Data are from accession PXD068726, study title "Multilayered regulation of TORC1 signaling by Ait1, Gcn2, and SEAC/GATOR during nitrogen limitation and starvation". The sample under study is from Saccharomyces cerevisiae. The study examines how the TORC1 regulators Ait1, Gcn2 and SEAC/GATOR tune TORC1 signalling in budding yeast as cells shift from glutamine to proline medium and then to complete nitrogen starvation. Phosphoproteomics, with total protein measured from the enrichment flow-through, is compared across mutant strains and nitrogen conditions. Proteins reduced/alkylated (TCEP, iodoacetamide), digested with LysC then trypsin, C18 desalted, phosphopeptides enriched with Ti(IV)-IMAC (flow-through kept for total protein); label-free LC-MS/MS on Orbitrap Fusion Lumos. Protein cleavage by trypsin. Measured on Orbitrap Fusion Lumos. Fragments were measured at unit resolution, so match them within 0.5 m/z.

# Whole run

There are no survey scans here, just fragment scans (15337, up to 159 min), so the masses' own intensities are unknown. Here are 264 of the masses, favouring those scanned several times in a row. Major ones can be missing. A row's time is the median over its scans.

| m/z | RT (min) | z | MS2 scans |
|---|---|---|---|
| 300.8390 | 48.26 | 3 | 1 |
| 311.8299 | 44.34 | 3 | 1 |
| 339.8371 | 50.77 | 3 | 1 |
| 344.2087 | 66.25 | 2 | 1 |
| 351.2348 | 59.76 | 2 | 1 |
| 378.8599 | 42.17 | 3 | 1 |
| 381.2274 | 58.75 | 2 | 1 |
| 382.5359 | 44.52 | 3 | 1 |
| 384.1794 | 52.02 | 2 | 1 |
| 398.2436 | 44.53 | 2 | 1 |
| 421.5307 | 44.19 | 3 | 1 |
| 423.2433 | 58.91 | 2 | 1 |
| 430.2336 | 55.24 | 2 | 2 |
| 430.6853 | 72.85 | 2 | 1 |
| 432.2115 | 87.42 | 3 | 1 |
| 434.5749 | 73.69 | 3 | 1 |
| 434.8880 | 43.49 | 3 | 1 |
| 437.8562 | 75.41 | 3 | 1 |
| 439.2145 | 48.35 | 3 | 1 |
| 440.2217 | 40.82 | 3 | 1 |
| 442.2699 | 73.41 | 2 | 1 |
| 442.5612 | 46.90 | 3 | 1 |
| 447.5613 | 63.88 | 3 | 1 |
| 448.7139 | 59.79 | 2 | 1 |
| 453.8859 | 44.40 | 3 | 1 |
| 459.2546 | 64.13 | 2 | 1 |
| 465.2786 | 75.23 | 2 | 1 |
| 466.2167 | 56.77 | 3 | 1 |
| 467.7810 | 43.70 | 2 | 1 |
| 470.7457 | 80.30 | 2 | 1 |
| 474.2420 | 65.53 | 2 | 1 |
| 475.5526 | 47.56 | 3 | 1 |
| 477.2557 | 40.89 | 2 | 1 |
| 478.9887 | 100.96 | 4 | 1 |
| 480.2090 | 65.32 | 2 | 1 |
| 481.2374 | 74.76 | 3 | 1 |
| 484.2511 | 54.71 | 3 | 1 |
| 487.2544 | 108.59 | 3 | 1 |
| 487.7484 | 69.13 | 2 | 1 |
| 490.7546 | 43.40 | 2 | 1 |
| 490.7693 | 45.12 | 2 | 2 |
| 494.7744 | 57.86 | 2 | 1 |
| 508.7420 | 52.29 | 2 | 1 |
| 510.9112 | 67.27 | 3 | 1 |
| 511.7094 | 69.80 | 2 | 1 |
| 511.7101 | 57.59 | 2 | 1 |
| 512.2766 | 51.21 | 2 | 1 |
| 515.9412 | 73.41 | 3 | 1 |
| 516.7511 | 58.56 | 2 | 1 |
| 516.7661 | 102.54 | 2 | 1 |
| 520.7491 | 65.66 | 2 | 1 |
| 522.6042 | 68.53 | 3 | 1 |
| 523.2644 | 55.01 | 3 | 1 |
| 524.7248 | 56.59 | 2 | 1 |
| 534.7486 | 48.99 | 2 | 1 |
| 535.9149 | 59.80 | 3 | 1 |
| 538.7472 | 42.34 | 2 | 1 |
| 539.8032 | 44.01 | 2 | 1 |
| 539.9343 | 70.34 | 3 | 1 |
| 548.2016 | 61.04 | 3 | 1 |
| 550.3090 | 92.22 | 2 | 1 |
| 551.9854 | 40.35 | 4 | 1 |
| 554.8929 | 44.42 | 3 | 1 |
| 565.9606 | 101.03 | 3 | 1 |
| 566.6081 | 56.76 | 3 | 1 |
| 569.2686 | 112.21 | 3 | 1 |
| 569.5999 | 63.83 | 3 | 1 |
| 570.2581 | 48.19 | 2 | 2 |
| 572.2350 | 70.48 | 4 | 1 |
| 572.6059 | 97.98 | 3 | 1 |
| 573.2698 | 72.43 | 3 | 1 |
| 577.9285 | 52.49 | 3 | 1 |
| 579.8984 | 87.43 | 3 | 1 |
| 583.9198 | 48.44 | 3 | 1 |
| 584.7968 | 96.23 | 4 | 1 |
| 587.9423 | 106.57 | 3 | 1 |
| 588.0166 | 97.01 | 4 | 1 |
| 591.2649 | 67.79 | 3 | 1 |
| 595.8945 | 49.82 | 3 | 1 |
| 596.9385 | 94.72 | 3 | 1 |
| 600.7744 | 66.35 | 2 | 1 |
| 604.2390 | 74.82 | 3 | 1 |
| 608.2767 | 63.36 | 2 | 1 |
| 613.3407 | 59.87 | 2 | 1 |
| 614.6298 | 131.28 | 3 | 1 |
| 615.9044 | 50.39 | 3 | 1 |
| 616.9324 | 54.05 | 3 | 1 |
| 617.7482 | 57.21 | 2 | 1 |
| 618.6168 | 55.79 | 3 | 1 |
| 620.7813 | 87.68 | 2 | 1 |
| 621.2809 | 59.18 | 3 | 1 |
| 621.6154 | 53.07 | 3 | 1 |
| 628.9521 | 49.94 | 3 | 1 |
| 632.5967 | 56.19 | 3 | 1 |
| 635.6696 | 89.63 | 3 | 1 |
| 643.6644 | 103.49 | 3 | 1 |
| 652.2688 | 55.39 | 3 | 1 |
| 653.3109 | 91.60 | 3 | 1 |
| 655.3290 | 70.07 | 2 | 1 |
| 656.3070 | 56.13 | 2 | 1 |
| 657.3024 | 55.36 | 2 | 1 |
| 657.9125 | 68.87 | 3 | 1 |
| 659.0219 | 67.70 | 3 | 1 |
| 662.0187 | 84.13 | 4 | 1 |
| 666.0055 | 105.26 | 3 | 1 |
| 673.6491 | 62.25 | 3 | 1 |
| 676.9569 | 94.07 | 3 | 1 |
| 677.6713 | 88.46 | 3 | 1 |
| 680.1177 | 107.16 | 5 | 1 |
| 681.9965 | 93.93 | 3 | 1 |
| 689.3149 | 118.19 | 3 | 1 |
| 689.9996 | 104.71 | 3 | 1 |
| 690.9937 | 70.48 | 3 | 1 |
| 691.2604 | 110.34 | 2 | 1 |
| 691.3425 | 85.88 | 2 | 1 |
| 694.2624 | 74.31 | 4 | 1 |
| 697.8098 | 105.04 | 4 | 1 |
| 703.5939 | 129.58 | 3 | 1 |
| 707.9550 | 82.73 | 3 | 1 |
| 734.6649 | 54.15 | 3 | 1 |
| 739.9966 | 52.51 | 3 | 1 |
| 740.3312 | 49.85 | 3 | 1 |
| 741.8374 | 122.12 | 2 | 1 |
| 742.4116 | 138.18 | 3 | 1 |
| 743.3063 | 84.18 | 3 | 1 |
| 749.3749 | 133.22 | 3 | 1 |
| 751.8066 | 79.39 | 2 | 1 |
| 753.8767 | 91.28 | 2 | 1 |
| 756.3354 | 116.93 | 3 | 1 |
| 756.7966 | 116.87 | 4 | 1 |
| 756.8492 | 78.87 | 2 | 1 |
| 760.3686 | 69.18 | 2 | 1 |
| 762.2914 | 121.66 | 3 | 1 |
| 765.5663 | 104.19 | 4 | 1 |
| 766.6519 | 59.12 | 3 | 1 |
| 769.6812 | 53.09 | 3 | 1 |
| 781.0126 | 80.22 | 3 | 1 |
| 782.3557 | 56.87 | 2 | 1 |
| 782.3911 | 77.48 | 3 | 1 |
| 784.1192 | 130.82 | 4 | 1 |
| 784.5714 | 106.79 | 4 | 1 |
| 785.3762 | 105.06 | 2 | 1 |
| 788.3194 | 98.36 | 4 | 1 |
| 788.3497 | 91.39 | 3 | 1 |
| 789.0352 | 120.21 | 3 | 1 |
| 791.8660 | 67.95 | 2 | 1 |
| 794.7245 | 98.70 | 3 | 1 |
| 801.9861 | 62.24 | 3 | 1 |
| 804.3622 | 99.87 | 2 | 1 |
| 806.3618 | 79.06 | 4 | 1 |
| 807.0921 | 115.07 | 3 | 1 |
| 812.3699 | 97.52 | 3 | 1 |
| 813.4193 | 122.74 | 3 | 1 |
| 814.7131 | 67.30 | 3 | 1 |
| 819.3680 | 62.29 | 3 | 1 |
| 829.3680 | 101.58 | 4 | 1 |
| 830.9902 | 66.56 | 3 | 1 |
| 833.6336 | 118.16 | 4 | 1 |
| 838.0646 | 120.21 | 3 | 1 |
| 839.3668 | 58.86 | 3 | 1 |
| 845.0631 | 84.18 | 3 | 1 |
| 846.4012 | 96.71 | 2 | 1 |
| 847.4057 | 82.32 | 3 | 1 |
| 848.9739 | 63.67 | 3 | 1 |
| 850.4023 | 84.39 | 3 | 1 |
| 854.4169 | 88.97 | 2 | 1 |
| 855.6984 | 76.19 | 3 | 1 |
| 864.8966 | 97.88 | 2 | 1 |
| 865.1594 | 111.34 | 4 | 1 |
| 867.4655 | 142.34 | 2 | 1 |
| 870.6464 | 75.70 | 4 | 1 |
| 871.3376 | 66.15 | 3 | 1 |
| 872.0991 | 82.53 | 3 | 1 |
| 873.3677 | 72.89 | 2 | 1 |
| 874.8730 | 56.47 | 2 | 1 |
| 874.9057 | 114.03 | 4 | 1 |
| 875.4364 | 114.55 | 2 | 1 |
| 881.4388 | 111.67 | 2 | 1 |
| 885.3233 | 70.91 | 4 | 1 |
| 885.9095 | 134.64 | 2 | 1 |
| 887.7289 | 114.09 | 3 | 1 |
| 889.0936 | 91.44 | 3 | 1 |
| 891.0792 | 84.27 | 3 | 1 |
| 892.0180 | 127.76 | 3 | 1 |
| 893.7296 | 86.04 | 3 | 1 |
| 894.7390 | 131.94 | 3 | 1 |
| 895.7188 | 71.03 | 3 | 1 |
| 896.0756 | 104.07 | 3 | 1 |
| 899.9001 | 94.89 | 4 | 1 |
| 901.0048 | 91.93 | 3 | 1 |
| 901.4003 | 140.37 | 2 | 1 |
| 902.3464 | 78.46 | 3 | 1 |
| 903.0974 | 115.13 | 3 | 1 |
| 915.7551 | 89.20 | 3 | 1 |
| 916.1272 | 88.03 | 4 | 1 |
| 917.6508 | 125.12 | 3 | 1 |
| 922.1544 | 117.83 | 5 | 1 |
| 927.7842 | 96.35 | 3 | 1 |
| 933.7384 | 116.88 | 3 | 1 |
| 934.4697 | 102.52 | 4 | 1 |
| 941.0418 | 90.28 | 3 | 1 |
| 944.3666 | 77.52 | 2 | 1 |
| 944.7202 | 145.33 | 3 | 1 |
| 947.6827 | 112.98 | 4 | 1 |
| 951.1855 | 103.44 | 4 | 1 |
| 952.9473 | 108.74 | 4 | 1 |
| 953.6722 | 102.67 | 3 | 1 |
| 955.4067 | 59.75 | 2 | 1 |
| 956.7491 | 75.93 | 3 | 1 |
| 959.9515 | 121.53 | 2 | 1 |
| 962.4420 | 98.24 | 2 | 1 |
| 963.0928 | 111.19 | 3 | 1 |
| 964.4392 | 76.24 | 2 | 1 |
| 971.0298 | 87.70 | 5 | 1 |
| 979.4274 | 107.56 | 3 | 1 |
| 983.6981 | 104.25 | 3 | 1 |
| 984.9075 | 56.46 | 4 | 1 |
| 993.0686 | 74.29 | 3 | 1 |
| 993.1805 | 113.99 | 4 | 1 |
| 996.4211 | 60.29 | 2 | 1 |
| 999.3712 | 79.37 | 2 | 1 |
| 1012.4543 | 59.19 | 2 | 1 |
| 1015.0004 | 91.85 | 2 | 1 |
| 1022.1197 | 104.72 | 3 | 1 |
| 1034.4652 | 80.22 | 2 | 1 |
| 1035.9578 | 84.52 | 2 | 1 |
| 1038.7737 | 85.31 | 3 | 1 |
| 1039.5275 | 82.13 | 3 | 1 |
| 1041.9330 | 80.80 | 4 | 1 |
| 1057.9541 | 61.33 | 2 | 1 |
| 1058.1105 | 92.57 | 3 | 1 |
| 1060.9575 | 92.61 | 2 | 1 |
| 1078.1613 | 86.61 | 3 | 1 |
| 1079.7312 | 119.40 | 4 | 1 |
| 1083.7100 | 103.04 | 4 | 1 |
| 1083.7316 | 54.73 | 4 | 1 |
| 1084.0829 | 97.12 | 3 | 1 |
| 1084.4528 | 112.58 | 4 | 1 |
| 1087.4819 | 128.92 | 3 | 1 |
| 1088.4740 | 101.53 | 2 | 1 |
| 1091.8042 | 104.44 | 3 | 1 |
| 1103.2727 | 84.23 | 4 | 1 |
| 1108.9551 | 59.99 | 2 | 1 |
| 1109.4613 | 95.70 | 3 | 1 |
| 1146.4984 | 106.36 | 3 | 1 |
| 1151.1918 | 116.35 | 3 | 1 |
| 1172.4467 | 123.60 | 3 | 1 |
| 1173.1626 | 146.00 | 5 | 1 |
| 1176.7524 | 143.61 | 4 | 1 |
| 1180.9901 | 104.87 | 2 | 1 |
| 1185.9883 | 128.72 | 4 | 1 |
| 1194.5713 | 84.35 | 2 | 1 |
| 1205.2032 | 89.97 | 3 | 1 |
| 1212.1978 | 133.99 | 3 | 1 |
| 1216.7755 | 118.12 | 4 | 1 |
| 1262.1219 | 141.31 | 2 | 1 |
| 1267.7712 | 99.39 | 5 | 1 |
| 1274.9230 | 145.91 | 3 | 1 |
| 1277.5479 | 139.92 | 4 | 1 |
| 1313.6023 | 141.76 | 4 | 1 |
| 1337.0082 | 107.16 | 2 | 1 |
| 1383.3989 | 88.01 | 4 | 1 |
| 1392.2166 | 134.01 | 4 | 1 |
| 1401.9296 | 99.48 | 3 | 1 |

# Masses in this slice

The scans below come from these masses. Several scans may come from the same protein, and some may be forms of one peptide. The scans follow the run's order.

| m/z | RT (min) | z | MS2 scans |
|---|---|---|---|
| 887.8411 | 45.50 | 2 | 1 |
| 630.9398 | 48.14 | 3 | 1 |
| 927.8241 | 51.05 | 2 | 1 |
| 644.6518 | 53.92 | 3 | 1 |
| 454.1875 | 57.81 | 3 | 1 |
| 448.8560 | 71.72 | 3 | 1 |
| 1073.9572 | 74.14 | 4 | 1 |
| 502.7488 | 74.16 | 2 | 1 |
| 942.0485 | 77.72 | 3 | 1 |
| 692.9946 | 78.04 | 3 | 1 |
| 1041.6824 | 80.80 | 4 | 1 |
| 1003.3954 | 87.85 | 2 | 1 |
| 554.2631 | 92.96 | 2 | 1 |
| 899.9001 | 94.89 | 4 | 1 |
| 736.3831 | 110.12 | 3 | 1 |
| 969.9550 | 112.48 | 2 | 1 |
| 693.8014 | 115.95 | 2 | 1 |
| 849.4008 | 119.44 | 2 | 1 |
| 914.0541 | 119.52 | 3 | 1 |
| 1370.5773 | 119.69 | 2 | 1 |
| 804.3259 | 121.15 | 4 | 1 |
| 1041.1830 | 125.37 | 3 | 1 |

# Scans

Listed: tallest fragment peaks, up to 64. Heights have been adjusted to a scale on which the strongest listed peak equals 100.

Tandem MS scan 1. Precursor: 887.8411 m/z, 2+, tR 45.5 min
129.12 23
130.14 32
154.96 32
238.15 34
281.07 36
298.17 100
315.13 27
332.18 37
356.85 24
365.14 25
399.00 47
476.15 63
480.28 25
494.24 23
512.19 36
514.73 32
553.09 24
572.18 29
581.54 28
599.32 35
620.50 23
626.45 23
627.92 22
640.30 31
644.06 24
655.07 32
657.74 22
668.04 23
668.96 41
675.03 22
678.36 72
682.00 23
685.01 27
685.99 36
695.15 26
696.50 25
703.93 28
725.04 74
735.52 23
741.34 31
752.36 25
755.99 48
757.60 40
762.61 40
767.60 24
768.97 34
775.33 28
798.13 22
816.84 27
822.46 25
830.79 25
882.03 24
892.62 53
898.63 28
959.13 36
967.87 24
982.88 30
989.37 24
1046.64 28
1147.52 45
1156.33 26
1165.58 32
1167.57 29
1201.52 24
Fragment annotation:
129.12 y1-H2O
298.17 b2
315.13 y3-NH3
332.18 y3
399.00 b3
476.15 y5
494.24 b4-H2O
512.19 b4
599.32 b5
678.36 y7
775.33 y8-H2O
1165.58 y12-H3PO4
1201.52 b11-H3PO4
Top candidate: HC[+57.0215]TISS[+79.9663]DTDSDSGNAK
Posterior probability: 0.70
Other possibilities: HC[+57.0215]TISSDT[+79.9663]DSDSGNAK [0.10]; HC[+57.0215]TIS[+79.9663]SDTDSDSGNAK [0.10]
Protein: Ribosome quality control complex subunit 2 (RQC2, Q12532)

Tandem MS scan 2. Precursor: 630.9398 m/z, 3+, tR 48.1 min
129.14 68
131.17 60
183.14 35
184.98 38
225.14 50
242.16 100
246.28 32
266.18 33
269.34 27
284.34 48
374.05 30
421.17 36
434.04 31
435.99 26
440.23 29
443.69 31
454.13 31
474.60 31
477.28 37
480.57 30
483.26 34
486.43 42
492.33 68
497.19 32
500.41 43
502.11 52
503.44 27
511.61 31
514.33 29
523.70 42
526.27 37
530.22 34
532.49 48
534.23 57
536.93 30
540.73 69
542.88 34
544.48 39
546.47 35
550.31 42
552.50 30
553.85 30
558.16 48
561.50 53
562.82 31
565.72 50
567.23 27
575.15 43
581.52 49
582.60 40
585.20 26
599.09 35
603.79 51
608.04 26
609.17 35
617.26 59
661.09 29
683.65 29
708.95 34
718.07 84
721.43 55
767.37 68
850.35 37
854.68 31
Fragment annotation:
242.16 b2
284.34 y2
421.17 y3
483.26 y8(2+)
492.33 y4
536.93 b10-H3PO4(2+)
540.73 y9(2+)
683.65 y12-H3PO4(2+)
721.43 y6
850.35 y7
Top candidate: IQVSDTS[+79.9663]DDETQAHHK
Posterior probability: 0.70
Other possibilities: IQVS[+79.9663]DTSDDETQAHHK [0.15]; IQVSDT[+79.9663]SDDETQAHHK [0.15]
Protein: Pre-rRNA-processing protein RIX1 (RIX1, P38883)

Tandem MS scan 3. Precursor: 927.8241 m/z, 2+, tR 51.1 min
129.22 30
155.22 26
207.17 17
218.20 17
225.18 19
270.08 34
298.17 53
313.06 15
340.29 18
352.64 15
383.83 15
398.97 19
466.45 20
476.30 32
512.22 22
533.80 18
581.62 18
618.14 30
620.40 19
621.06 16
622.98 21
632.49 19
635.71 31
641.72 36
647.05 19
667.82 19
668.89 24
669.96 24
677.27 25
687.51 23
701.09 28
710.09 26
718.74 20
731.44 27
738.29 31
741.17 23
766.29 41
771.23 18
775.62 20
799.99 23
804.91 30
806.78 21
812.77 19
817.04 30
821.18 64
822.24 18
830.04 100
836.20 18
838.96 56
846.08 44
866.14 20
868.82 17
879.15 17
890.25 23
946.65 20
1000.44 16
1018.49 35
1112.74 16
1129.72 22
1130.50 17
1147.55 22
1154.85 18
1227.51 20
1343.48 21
Fragment annotation:
129.22 y1-H2O
218.20 y2
270.08 a2
298.17 b2
398.97 b3
476.30 y5
512.22 b4
738.29 a6
766.29 b6
879.15 p-H3PO4(2+)
1343.48 y12
Top candidate: HC[+57.0215]TIS[+79.9663]SDTDS[+79.9663]DSGNAK
Posterior probability: 0.30
Other possibilities: HC[+57.0215]TISS[+79.9663]DTDS[+79.9663]DSGNAK [0.20]; HC[+57.0215]TIS[+79.9663]S[+79.9663]DTDSDSGNAK [0.15]; HC[+57.0215]TISS[+79.9663]DT[+79.9663]DSDSGNAK [0.10]
Protein: Ribosome quality control complex subunit 2 (RQC2, Q12532), if the peptide is right

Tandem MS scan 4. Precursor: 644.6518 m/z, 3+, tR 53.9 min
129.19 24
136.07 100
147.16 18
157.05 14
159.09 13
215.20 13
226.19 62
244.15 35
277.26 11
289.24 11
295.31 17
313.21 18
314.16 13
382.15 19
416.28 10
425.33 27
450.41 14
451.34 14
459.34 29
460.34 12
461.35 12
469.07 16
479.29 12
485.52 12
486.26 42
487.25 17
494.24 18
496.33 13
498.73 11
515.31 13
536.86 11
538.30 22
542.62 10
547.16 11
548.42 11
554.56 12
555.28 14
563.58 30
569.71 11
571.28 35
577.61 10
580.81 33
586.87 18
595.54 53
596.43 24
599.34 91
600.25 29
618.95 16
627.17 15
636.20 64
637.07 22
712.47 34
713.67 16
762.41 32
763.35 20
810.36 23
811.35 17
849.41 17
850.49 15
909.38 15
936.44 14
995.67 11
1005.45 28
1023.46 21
Fragment annotation:
136.07 imm. Y
147.16 y1
226.19 y2-H2O
244.15 y2
313.21 y3-H3PO4
425.33 b7(2+)
486.26 b4
487.25 b4 M+1
498.73 y9(2+)
536.86 y11-H3PO4(2+)
538.30 y5-H3PO4
571.28 a5
599.34 b5
600.25 b5 M+1
636.20 y5
637.07 y5 M+1
712.47 y7-H3PO4
713.67 y7-H3PO4 M+1
762.41 b6
763.35 b6 M+1
810.36 y7
849.41 b7
909.38 y8
936.44 b8
1005.45 b9-H2O
1023.46 b9
Top candidate: RNTNIYSSSVSSPKS[+79.9663]PK
Posterior probability: 0.95
Other possibilities: none
Protein: Cytokinesis protein 3 (CYK3, Q07533)

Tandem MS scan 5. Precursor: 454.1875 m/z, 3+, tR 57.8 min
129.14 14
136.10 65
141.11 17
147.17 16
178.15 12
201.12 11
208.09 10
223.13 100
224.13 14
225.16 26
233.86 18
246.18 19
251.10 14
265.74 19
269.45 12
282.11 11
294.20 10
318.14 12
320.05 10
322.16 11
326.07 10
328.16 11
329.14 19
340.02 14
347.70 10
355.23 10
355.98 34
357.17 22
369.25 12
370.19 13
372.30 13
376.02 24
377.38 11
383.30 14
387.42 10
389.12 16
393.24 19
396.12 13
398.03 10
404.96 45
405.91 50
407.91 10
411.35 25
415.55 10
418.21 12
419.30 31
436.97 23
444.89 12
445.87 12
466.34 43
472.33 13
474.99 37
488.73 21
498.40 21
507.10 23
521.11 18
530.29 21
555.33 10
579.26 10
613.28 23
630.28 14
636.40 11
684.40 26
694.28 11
Fragment annotation:
136.10 imm. Y
223.13 a2
246.18 y2
251.10 b2
320.05 b3-H3PO4
322.16 y5(2+)
393.24 y3
418.21 b3
436.97 y7(2+)
472.33 y8(2+)
530.29 y4
Top candidate: SYS[+79.9663]ANDLHM[+15.9949]AR
Posterior probability: 0.90
Other possibilities: S[+79.9663]YSANDLHM[+15.9949]AR [0.10]
Protein: Cytokinesis protein 3 (CYK3, Q07533)

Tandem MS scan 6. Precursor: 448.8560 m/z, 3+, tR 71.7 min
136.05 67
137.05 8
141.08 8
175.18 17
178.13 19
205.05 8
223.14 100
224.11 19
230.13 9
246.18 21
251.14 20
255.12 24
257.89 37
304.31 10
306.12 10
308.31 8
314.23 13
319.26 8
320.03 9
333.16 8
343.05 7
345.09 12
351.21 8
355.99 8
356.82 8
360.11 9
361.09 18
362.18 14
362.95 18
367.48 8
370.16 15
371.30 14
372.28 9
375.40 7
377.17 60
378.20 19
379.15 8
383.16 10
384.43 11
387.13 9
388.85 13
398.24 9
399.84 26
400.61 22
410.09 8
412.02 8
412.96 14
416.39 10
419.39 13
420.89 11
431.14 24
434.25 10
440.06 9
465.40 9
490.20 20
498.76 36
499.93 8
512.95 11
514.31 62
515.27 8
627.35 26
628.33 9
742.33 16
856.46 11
Compared with scan 5, the neutral mass is about 15.99 Da lighter. Recurring here: that scan's b2 and y2. Shifted by that mass, divided by the ion's charge: that scan's y3 to 377.17, y4 to 514.31, y5(2+) to 314.23.
Fragment annotation:
136.05 imm. Y
175.18 y1
223.14 a2
246.18 y2
251.14 b2
257.89 y4(2+)
314.23 y5(2+)
377.17 y3
378.20 y3 M+1
498.76 y9-H3PO4(2+)
514.31 y4
515.27 y4 M+1
627.35 y5
628.33 y5 M+1
742.33 y6
856.46 y7
Top candidate: SYS[+79.9663]ANDLHMAR
Posterior probability: 0.95
Other possibilities: none
Protein: Cytokinesis protein 3 (CYK3, Q07533)

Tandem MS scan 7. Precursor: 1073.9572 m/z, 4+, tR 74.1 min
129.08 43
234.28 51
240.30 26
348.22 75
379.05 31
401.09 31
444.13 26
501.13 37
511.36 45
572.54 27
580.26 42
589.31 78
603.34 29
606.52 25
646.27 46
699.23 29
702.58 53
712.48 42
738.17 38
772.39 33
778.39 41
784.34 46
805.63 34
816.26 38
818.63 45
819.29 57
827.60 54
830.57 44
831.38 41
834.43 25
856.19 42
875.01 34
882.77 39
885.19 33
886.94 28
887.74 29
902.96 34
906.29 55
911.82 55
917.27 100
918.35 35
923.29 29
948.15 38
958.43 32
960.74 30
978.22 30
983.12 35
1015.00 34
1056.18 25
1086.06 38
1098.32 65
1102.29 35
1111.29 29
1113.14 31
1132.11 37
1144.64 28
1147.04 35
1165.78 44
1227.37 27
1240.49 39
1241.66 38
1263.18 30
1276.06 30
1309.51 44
Fragment annotation:
234.28 y2
348.22 y3
589.31 y5
702.58 y6
819.29 b8
827.60 b22(3+)
830.57 y7
958.43 y8
983.12 b18(2+)
1165.78 b12
1240.49 b22(2+)
1276.06 b23(2+)
Top candidate: KANSDTSDGTSTFRDHDEEEQEAT[+79.9663]DEDENQQIQLNSK via the M+1 peak
Posterior probability: 0.80
Other possibilities: none
Protein: Vacuolar protein sorting-associated protein 30 (VPS30, Q02948), if the peptide is right

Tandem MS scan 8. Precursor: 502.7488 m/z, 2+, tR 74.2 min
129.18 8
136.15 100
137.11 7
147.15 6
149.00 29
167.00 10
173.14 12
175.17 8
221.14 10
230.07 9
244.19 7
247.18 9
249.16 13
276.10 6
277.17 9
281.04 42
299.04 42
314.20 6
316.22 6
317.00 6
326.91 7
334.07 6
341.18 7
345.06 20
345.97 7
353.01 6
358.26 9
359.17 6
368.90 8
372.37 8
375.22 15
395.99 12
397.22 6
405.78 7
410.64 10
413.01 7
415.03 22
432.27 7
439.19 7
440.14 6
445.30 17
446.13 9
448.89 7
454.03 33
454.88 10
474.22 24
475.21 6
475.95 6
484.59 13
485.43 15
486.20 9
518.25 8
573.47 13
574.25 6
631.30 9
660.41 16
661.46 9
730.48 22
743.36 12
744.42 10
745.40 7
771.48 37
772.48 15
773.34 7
Fragment annotation:
175.17 y1
247.18 b2-H3PO4
276.10 y2
334.07 b3-H3PO4
345.06 b2
372.37 y7-H3PO4(2+)
375.22 y3
454.03 p-H3PO4(2+)
474.22 y4
475.21 y4 M+1
573.47 y5
631.30 b6-H3PO4
660.41 y6
661.46 y6 M+1
743.36 y7-H3PO4
Top candidate: YT[+79.9663]SVVVTR
Posterior probability: 0.98
Other possibilities: none
Protein: Serine/threonine-protein kinase BUR1 (SGV1, P23293)

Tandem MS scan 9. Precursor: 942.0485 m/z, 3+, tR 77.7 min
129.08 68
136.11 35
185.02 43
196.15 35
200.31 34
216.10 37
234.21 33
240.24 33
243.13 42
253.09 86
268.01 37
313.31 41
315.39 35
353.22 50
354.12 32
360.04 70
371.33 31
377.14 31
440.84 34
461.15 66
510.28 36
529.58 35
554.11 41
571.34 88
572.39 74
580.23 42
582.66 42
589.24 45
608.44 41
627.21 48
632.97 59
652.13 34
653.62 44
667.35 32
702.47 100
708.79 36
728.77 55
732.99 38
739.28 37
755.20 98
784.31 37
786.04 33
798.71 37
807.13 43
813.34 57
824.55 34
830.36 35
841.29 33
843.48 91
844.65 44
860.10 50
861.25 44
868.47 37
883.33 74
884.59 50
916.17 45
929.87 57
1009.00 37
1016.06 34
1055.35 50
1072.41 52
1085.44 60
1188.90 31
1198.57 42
Fragment annotation:
129.08 y1-H2O
234.21 y2
253.09 b2
461.15 y4
589.24 y5
702.47 y6
755.20 b6 or b12(2+)
830.36 y7
883.33 b7
1072.41 y9
Top candidate: DHDEEEQEAT[+79.9663]DEDENQQIQLNSK
Posterior probability: 0.99
Other possibilities: none
Protein: Vacuolar protein sorting-associated protein 30 (VPS30, Q02948)

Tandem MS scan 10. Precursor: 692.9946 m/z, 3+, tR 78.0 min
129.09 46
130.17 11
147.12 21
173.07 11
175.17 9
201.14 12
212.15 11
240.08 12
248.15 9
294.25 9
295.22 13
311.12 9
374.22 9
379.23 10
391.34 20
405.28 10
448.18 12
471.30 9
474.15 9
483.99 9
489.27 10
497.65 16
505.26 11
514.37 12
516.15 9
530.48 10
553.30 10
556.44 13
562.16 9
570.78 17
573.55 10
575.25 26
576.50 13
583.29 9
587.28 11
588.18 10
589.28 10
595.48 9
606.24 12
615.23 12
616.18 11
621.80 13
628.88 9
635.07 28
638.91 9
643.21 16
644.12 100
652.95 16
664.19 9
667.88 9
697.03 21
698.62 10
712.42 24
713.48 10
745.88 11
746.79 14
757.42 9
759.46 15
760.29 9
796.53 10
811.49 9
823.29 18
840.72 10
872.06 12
Fragment annotation:
129.09 y1-H2O
147.12 y1
173.07 a2
201.14 b2
248.15 y2
448.18 y4
595.48 b10(2+)
644.12 b17(3+)
745.88 y13(2+)
757.42 b13(2+)
759.46 y7
760.29 y7 M+1
811.49 y14(2+)
Top candidate: LSSS[+79.9663]MPNS[+79.9663]PKKPVDSLTK via the M+1 peak
Posterior probability: 0.40
Other possibilities: LSS[+79.9663]SMPNS[+79.9663]PKKPVDSLTK via the M+1 peak [0.40]
Protein: Cytokinesis protein 3 (CYK3, Q07533), if the peptide is right

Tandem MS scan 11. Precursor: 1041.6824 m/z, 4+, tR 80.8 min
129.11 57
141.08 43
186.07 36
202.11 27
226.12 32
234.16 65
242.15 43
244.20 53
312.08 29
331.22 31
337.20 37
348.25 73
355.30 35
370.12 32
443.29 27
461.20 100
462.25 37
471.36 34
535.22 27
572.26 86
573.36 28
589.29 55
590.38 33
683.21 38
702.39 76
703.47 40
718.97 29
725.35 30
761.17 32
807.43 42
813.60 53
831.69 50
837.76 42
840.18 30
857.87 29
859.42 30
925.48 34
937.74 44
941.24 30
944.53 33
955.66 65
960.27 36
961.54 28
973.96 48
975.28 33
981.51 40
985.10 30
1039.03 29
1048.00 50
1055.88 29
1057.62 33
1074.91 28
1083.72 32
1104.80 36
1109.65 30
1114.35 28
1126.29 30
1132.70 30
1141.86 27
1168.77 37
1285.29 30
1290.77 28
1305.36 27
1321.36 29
Fragment annotation:
129.11 y1-H2O
186.07 b2
234.16 y2
348.25 y3
370.12 b4-H2O
443.29 y4-H2O
461.20 y4
462.25 y4 M+1
589.29 y5
702.39 y6
703.47 y6 M+1
857.87 y15-H3PO4(2+)
1039.03 b19-H2O(2+)
1048.00 b19(2+)
Top candidate: ANSDTSDGTSTFRDHDEEEQEAT[+79.9663]DEDENQQIQLNSK
Posterior probability: 0.15
Other possibilities: ANS[+79.9663]DTSDGTSTFRDHDEEEQEATDEDENQQIQLNSK [0.15]; ANSDTSDGTS[+79.9663]TFRDHDEEEQEATDEDENQQIQLNSK [0.10]; ANSDTS[+79.9663]DGTSTFRDHDEEEQEATDEDENQQIQLNSK [0.05]
Protein: Vacuolar protein sorting-associated protein 30 (VPS30, Q02948), if the peptide is right

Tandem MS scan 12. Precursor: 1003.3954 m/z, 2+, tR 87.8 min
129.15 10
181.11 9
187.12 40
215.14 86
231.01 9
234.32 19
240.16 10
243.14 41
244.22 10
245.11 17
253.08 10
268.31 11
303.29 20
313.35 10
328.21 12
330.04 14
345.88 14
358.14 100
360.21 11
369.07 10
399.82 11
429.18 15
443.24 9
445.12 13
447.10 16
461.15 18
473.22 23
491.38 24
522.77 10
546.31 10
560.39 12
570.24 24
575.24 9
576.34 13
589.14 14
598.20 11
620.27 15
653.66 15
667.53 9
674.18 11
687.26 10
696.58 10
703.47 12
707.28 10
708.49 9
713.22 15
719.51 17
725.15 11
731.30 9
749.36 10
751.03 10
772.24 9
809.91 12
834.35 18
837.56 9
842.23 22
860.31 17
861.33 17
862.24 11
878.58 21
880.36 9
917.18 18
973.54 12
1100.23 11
Fragment annotation:
129.15 y1-H2O
215.14 a2
234.32 y2
243.14 b2
303.29 y3-H3PO4
330.04 a3
358.14 b3
429.18 a4
491.38 y5-H3PO4
589.14 y5
620.27 y6-H3PO4
687.26 b6
749.36 y7-H3PO4
917.18 b8
Top candidate: LEDVDDDDIEEESTS[+79.9663]SK
Posterior probability: 0.65
Other possibilities: LEDVDDDDIEEES[+79.9663]TSSK [0.15]; LEDVDDDDIEEESTSS[+79.9663]K [0.10]; LEDVDDDDIEEEST[+79.9663]SSK [0.10]
Protein: Ribosome biogenesis protein MAK21 (MAK21, Q12176)

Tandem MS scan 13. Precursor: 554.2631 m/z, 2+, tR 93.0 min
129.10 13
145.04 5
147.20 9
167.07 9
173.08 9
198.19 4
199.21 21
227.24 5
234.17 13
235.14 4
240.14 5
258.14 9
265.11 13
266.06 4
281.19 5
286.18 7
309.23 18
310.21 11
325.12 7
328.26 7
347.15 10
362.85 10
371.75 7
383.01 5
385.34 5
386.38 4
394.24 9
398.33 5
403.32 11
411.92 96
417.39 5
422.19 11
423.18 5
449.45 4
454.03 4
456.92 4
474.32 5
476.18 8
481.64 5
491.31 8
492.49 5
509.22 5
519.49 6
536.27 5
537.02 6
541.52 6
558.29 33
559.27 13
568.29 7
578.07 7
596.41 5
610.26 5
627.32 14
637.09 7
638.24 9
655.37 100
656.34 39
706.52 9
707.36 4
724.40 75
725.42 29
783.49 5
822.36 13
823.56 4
Fragment annotation:
129.10 y1-H2O
145.04 a2
147.20 y1
173.08 b2
234.17 y2
258.14 a3
286.18 b3
347.15 y3
411.92 y7(2+)
558.29 y5
559.27 y5 M+1
627.32 y6-H3PO4
724.40 y7-H3PO4
822.36 y7
Top candidate: DGLPS[+79.9663]PNLSK
Posterior probability: 0.99
Other possibilities: none
Protein: pH-response transcription factor pacC/RIM101 (RIM101, P33400)

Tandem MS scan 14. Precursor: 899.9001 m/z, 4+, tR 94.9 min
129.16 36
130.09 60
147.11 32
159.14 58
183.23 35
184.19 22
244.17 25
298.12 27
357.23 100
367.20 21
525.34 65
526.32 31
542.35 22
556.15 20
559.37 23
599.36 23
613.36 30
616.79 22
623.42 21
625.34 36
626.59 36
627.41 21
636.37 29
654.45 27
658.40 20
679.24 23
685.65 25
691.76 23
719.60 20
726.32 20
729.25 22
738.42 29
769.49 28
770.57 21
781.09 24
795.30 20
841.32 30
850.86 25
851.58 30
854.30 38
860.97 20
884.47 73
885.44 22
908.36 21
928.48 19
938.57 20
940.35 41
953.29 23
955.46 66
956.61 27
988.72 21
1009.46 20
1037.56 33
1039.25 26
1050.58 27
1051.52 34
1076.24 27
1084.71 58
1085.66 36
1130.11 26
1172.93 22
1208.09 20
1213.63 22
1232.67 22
Fragment annotation: none made
Top candidate: no confident match

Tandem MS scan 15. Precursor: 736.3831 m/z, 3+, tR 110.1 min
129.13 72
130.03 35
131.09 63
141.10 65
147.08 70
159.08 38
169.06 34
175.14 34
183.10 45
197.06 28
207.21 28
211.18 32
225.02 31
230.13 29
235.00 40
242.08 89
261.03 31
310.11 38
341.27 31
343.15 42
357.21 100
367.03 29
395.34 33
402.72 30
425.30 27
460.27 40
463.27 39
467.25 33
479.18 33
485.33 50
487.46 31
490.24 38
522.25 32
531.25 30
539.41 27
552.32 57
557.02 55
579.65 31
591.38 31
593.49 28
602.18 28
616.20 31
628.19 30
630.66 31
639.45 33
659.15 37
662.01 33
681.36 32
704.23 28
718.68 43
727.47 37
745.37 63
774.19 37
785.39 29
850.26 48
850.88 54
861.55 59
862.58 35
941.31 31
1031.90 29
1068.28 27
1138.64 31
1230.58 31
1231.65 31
Fragment annotation: none made
Top candidate: unassigned

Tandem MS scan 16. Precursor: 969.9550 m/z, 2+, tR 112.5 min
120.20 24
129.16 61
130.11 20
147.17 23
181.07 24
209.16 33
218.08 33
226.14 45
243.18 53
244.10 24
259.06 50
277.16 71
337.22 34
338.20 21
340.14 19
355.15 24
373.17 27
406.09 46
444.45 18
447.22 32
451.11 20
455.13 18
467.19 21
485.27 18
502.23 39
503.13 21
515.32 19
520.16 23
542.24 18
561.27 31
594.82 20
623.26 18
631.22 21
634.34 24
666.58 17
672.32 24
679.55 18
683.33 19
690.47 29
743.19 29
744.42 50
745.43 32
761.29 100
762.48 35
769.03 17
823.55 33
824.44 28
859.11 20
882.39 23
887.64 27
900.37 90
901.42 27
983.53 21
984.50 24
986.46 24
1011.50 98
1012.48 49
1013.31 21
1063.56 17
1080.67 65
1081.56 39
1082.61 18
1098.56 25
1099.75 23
Fragment annotation:
120.20 imm. F
129.16 y1-H2O
147.17 y1
218.08 y2
259.06 b2-H2O
277.16 b2
406.09 b3
447.22 y4
502.23 b4-H2O
520.16 b4
561.27 y5
631.22 b5-NH3
672.32 y6-H2O
690.47 y6
744.42 b6-NH3
761.29 b6
762.48 b6 M+1
882.39 y8-H2O
900.37 y8
901.42 y8 M+1
983.53 y9-H3PO4
1080.67 y10-H3PO4
Top candidate: [+42.0106]-SFENKLPT[+79.9663]PLENNDAK
Posterior probability: 0.99
Other possibilities: none
Protein: Uncharacterized protein YDR391C (YDR391C, Q04170)

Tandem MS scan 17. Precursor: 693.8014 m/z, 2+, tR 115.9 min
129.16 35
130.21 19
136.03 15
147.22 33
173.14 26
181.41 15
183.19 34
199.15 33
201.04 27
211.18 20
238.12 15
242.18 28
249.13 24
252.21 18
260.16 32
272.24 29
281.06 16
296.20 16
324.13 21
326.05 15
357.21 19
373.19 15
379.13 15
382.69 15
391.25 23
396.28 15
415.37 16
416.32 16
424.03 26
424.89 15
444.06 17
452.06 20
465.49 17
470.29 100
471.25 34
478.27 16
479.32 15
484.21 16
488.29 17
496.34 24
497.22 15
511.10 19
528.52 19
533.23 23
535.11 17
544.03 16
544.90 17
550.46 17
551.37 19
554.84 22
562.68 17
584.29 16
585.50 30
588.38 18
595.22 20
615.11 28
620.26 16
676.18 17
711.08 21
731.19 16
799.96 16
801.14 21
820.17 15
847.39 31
Fragment annotation:
129.16 y1-H2O
147.22 y1
173.14 a2
201.04 b2
242.18 y2-H2O
260.16 y2
373.19 y3
470.29 y4
471.25 y4 M+1
585.50 y5
847.39 y7
Top candidate: AES[+79.9663]GDDFDPILK
Posterior probability: 0.99
Other possibilities: none
Protein: DNA repair protein KRE29 (KRE29, P40026)

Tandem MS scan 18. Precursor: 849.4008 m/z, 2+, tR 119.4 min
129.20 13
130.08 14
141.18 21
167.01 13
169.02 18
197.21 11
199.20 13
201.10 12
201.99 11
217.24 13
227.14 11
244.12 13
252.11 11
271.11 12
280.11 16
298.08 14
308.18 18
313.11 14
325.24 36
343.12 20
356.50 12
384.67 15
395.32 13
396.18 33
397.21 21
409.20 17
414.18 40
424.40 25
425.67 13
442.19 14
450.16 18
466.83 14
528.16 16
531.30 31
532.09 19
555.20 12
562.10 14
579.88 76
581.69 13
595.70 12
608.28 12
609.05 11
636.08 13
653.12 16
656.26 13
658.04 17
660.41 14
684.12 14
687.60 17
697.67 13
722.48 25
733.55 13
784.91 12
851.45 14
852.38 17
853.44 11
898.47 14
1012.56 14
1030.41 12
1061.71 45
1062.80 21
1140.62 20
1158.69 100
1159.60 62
Fragment annotation:
129.20 y1-H2O
130.08 y1-NH3
199.20 b2-H2O
217.24 b2
343.12 b4-H3PO4
409.20 y3
442.19 b5-H3PO4
531.30 y9(2+)
579.88 y10(2+)
851.45 y7
1061.71 y9
1062.80 y9 M+1
1158.69 y10
1159.60 y10 M+1
Top candidate: ESGS[+79.9663]VPPISQNLFDK
Posterior probability: 0.90
Other possibilities: ES[+79.9663]GSVPPISQNLFDK [0.10]
Protein: Nucleoporin NUP157 (NUP157, P40064)

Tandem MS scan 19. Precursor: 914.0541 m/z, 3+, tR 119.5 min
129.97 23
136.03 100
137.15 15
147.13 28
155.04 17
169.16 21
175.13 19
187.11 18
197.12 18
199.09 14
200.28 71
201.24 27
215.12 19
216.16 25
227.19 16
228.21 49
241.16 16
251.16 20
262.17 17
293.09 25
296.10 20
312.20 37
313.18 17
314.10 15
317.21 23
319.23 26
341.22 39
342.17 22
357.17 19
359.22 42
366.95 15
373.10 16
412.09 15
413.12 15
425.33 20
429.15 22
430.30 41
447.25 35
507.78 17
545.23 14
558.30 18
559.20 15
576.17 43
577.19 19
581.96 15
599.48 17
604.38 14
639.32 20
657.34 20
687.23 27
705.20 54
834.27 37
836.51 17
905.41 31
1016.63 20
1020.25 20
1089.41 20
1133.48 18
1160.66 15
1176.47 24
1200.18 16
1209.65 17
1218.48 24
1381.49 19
Fragment annotation:
136.03 imm. Y
147.13 y1
200.28 a2
228.21 b2
262.17 y2
319.23 y3
341.22 b3
425.33 b4-NH3
429.15 y4-H2O
430.30 y4-NH3
447.25 y4
545.23 y10-H3PO4(2+)
558.30 y5-H2O
576.17 y5
577.19 y5 M+1
639.32 b6-H2O
657.34 b6
687.23 y6-H2O
705.20 y6
834.27 y7
836.51 b8-NH3
905.41 y8
1020.25 y9
1089.41 y10-H3PO4
1200.18 y20(2+)
1218.48 y11-H3PO4
1381.49 y12-H3PO4
Top candidate: NLLTNTPVDYEYES[+79.9663]DAEEEQGDK via the M+1 peak
Posterior probability: 0.95
Other possibilities: none
Protein: Ribosome biogenesis protein MAK21 (MAK21, Q12176)

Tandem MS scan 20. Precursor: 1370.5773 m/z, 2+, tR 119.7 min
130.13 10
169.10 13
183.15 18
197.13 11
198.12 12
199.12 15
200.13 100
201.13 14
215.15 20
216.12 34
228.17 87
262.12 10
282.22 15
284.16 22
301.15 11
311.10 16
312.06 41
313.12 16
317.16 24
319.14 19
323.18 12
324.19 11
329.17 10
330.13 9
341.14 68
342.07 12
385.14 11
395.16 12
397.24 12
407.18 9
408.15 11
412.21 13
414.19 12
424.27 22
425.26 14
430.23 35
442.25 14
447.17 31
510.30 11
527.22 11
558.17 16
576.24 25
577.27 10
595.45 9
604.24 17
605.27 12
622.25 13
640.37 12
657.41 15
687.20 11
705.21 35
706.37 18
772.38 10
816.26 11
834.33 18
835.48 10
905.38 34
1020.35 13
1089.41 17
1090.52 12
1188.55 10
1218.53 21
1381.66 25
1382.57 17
Fragment annotation:
200.13 a2
228.17 b2
262.12 y2
301.15 y3-H2O
319.14 y3
323.18 b3-H2O
341.14 b3
414.19 a4
424.27 b4-H2O
442.25 b4
447.17 y4
576.24 y5
577.27 y5 M+1
640.37 b6-NH3
657.41 b6
705.21 y6
706.37 y6 M+1
834.33 y7
905.38 y8
1020.35 y9
1089.41 y10-H3PO4
1090.52 y10-H3PO4 M+1
1218.53 y11-H3PO4
Top candidate: NLLTNTPVDYEYES[+79.9663]DAEEEQGDK via the M+1 peak
Posterior probability: 0.95
Other possibilities: none
Protein: Ribosome biogenesis protein MAK21 (MAK21, Q12176)

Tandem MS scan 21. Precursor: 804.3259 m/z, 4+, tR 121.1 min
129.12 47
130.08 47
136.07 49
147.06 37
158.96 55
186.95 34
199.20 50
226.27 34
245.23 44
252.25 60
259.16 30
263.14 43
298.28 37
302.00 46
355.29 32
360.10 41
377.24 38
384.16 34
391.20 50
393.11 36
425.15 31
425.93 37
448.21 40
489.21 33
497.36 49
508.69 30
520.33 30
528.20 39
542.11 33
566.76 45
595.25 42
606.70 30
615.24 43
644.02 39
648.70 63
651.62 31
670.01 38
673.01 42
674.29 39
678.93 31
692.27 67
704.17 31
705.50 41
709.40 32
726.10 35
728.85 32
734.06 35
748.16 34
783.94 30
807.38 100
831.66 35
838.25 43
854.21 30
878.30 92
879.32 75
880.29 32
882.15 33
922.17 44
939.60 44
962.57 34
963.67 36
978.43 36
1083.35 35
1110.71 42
Fragment annotation:
129.12 y1-H2O
147.06 y1
199.20 a2
355.29 b3
377.24 y3
448.21 y4
692.27 y6 or b6
709.40 b7-H3PO4
807.38 b7 or y7
878.30 y8
Top candidate: LIQGLS[+79.9663]DDDDAKS[+79.9663]EQEFDAVADEDADDK
Posterior probability: 0.90
Other possibilities: none
Protein: Ribosome biogenesis protein MAK21 (MAK21, Q12176)

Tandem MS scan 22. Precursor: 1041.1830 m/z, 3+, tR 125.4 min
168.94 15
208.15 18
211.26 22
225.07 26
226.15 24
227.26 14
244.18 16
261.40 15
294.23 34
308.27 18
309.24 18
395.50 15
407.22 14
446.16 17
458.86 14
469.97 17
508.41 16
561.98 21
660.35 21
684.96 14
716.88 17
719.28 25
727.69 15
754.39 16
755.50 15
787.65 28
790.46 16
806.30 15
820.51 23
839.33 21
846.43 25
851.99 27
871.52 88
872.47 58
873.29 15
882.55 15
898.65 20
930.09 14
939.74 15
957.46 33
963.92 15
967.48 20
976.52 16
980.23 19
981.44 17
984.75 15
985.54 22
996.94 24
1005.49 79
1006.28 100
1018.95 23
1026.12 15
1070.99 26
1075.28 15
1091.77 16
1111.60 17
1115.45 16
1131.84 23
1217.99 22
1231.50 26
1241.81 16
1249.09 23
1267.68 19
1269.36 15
Fragment annotation:
225.07 b2
294.23 b3-H3PO4
754.39 y13(2+)
787.65 b15-H3PO4(2+)
851.99 y15(2+)
871.52 y7
872.47 y7 M+1
957.46 y17(2+)
967.48 y8-NH3
984.75 y8
1005.49 y18(2+)
1111.60 b9
1217.99 b22(2+)
1231.50 y22(2+)
Top candidate: SHS[+79.9663]TS[+79.9663]PQILPPLPVGISQHLPSQQQQR via the M+1 peak
Posterior probability: 0.65
Other possibilities: SHST[+79.9663]S[+79.9663]PQILPPLPVGISQHLPSQQQQR via the M+1 peak [0.10]; SHS[+79.9663]T[+79.9663]SPQILPPLPVGISQHLPSQQQQR via the M+1 peak [0.05]; S[+79.9663]HSTS[+79.9663]PQILPPLPVGISQHLPSQQQQR via the M+1 peak [0.05]
Protein: pH-response transcription factor pacC/RIM101 (RIM101, P33400)

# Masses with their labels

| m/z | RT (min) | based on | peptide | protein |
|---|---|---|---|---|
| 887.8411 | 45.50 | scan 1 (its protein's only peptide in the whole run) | HC[+57.0215]TISS[+79.9663]DTDSDSGNAK (site uncertain) | RQC2 (rests on one peptide) |
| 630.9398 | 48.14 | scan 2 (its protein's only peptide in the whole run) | IQVSDTS[+79.9663]DDETQAHHK (site uncertain) | RIX1 (rests on one peptide) |
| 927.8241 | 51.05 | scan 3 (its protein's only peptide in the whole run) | HC[+57.0215]TIS[+79.9663]SDTDS[+79.9663]DSGNAK (only a guess) | RQC2, if the peptide is right (rests on one peptide) |
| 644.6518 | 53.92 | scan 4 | RNTNIYSSSVSSPKS[+79.9663]PK | CYK3 |
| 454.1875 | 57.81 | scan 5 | SYS[+79.9663]ANDLHM[+15.9949]AR (site uncertain) | CYK3 |
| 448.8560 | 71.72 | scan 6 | SYS[+79.9663]ANDLHMAR | CYK3 |
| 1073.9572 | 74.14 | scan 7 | KANSDTSDGTSTFRDHDEEEQEAT[+79.9663]DEDENQQIQLNSK via the M+1 peak (uncertain) | VPS30, if the peptide is right |
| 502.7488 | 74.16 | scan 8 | YT[+79.9663]SVVVTR | SGV1 |
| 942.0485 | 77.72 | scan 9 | DHDEEEQEAT[+79.9663]DEDENQQIQLNSK | VPS30 |
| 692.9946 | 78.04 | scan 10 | LSSS[+79.9663]MPNS[+79.9663]PKKPVDSLTK via the M+1 peak (only a guess) | CYK3, if the peptide is right |
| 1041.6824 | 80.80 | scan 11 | ANSDTSDGTSTFRDHDEEEQEAT[+79.9663]DEDENQQIQLNSK (only a guess) | VPS30, if the peptide is right |
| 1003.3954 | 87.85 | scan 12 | LEDVDDDDIEEESTS[+79.9663]SK (site uncertain) | MAK21 |
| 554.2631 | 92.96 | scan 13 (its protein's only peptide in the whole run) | DGLPS[+79.9663]PNLSK | RIM101 (rests on one peptide) |
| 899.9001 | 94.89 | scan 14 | unlabelled | - |
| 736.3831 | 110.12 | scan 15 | unlabelled | - |
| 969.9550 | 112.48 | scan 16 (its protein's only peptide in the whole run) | [+42.0106]-SFENKLPT[+79.9663]PLENNDAK | YDR391C (rests on one peptide) |
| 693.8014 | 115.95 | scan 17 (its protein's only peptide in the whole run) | AES[+79.9663]GDDFDPILK | KRE29 (rests on one peptide) |
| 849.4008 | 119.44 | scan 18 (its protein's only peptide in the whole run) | ESGS[+79.9663]VPPISQNLFDK (site uncertain) | NUP157 (rests on one peptide) |
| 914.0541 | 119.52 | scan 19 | NLLTNTPVDYEYES[+79.9663]DAEEEQGDK via the M+1 peak | MAK21 |
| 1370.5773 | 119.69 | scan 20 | NLLTNTPVDYEYES[+79.9663]DAEEEQGDK via the M+1 peak | MAK21 |
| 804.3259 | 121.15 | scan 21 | LIQGLS[+79.9663]DDDDAKS[+79.9663]EQEFDAVADEDADDK | MAK21 |
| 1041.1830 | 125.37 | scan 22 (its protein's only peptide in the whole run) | SHS[+79.9663]TS[+79.9663]PQILPPLPVGISQHLPSQQQQR via the M+1 peak (site uncertain) | RIM101 (rests on one peptide) |

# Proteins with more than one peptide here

- Scans 4, 5 and 6: 2 peptides of Cytokinesis protein 3 (CYK3, Q07533). These scans cover residues 207-217 and 340-356 of its 885 residues. Scan 10 may belong here too.
- Scans 12, 19, 20 and 21: 3 peptides of Ribosome biogenesis protein MAK21 (MAK21, Q12176). These scans cover residues 68-95, 115-131 and 697-719 of its 1025 residues.
- Scans 13 and 22: 2 peptides of pH-response transcription factor pacC/RIM101 (RIM101, P33400). These scans cover residues 38-47 and 283-309 of its 625 residues.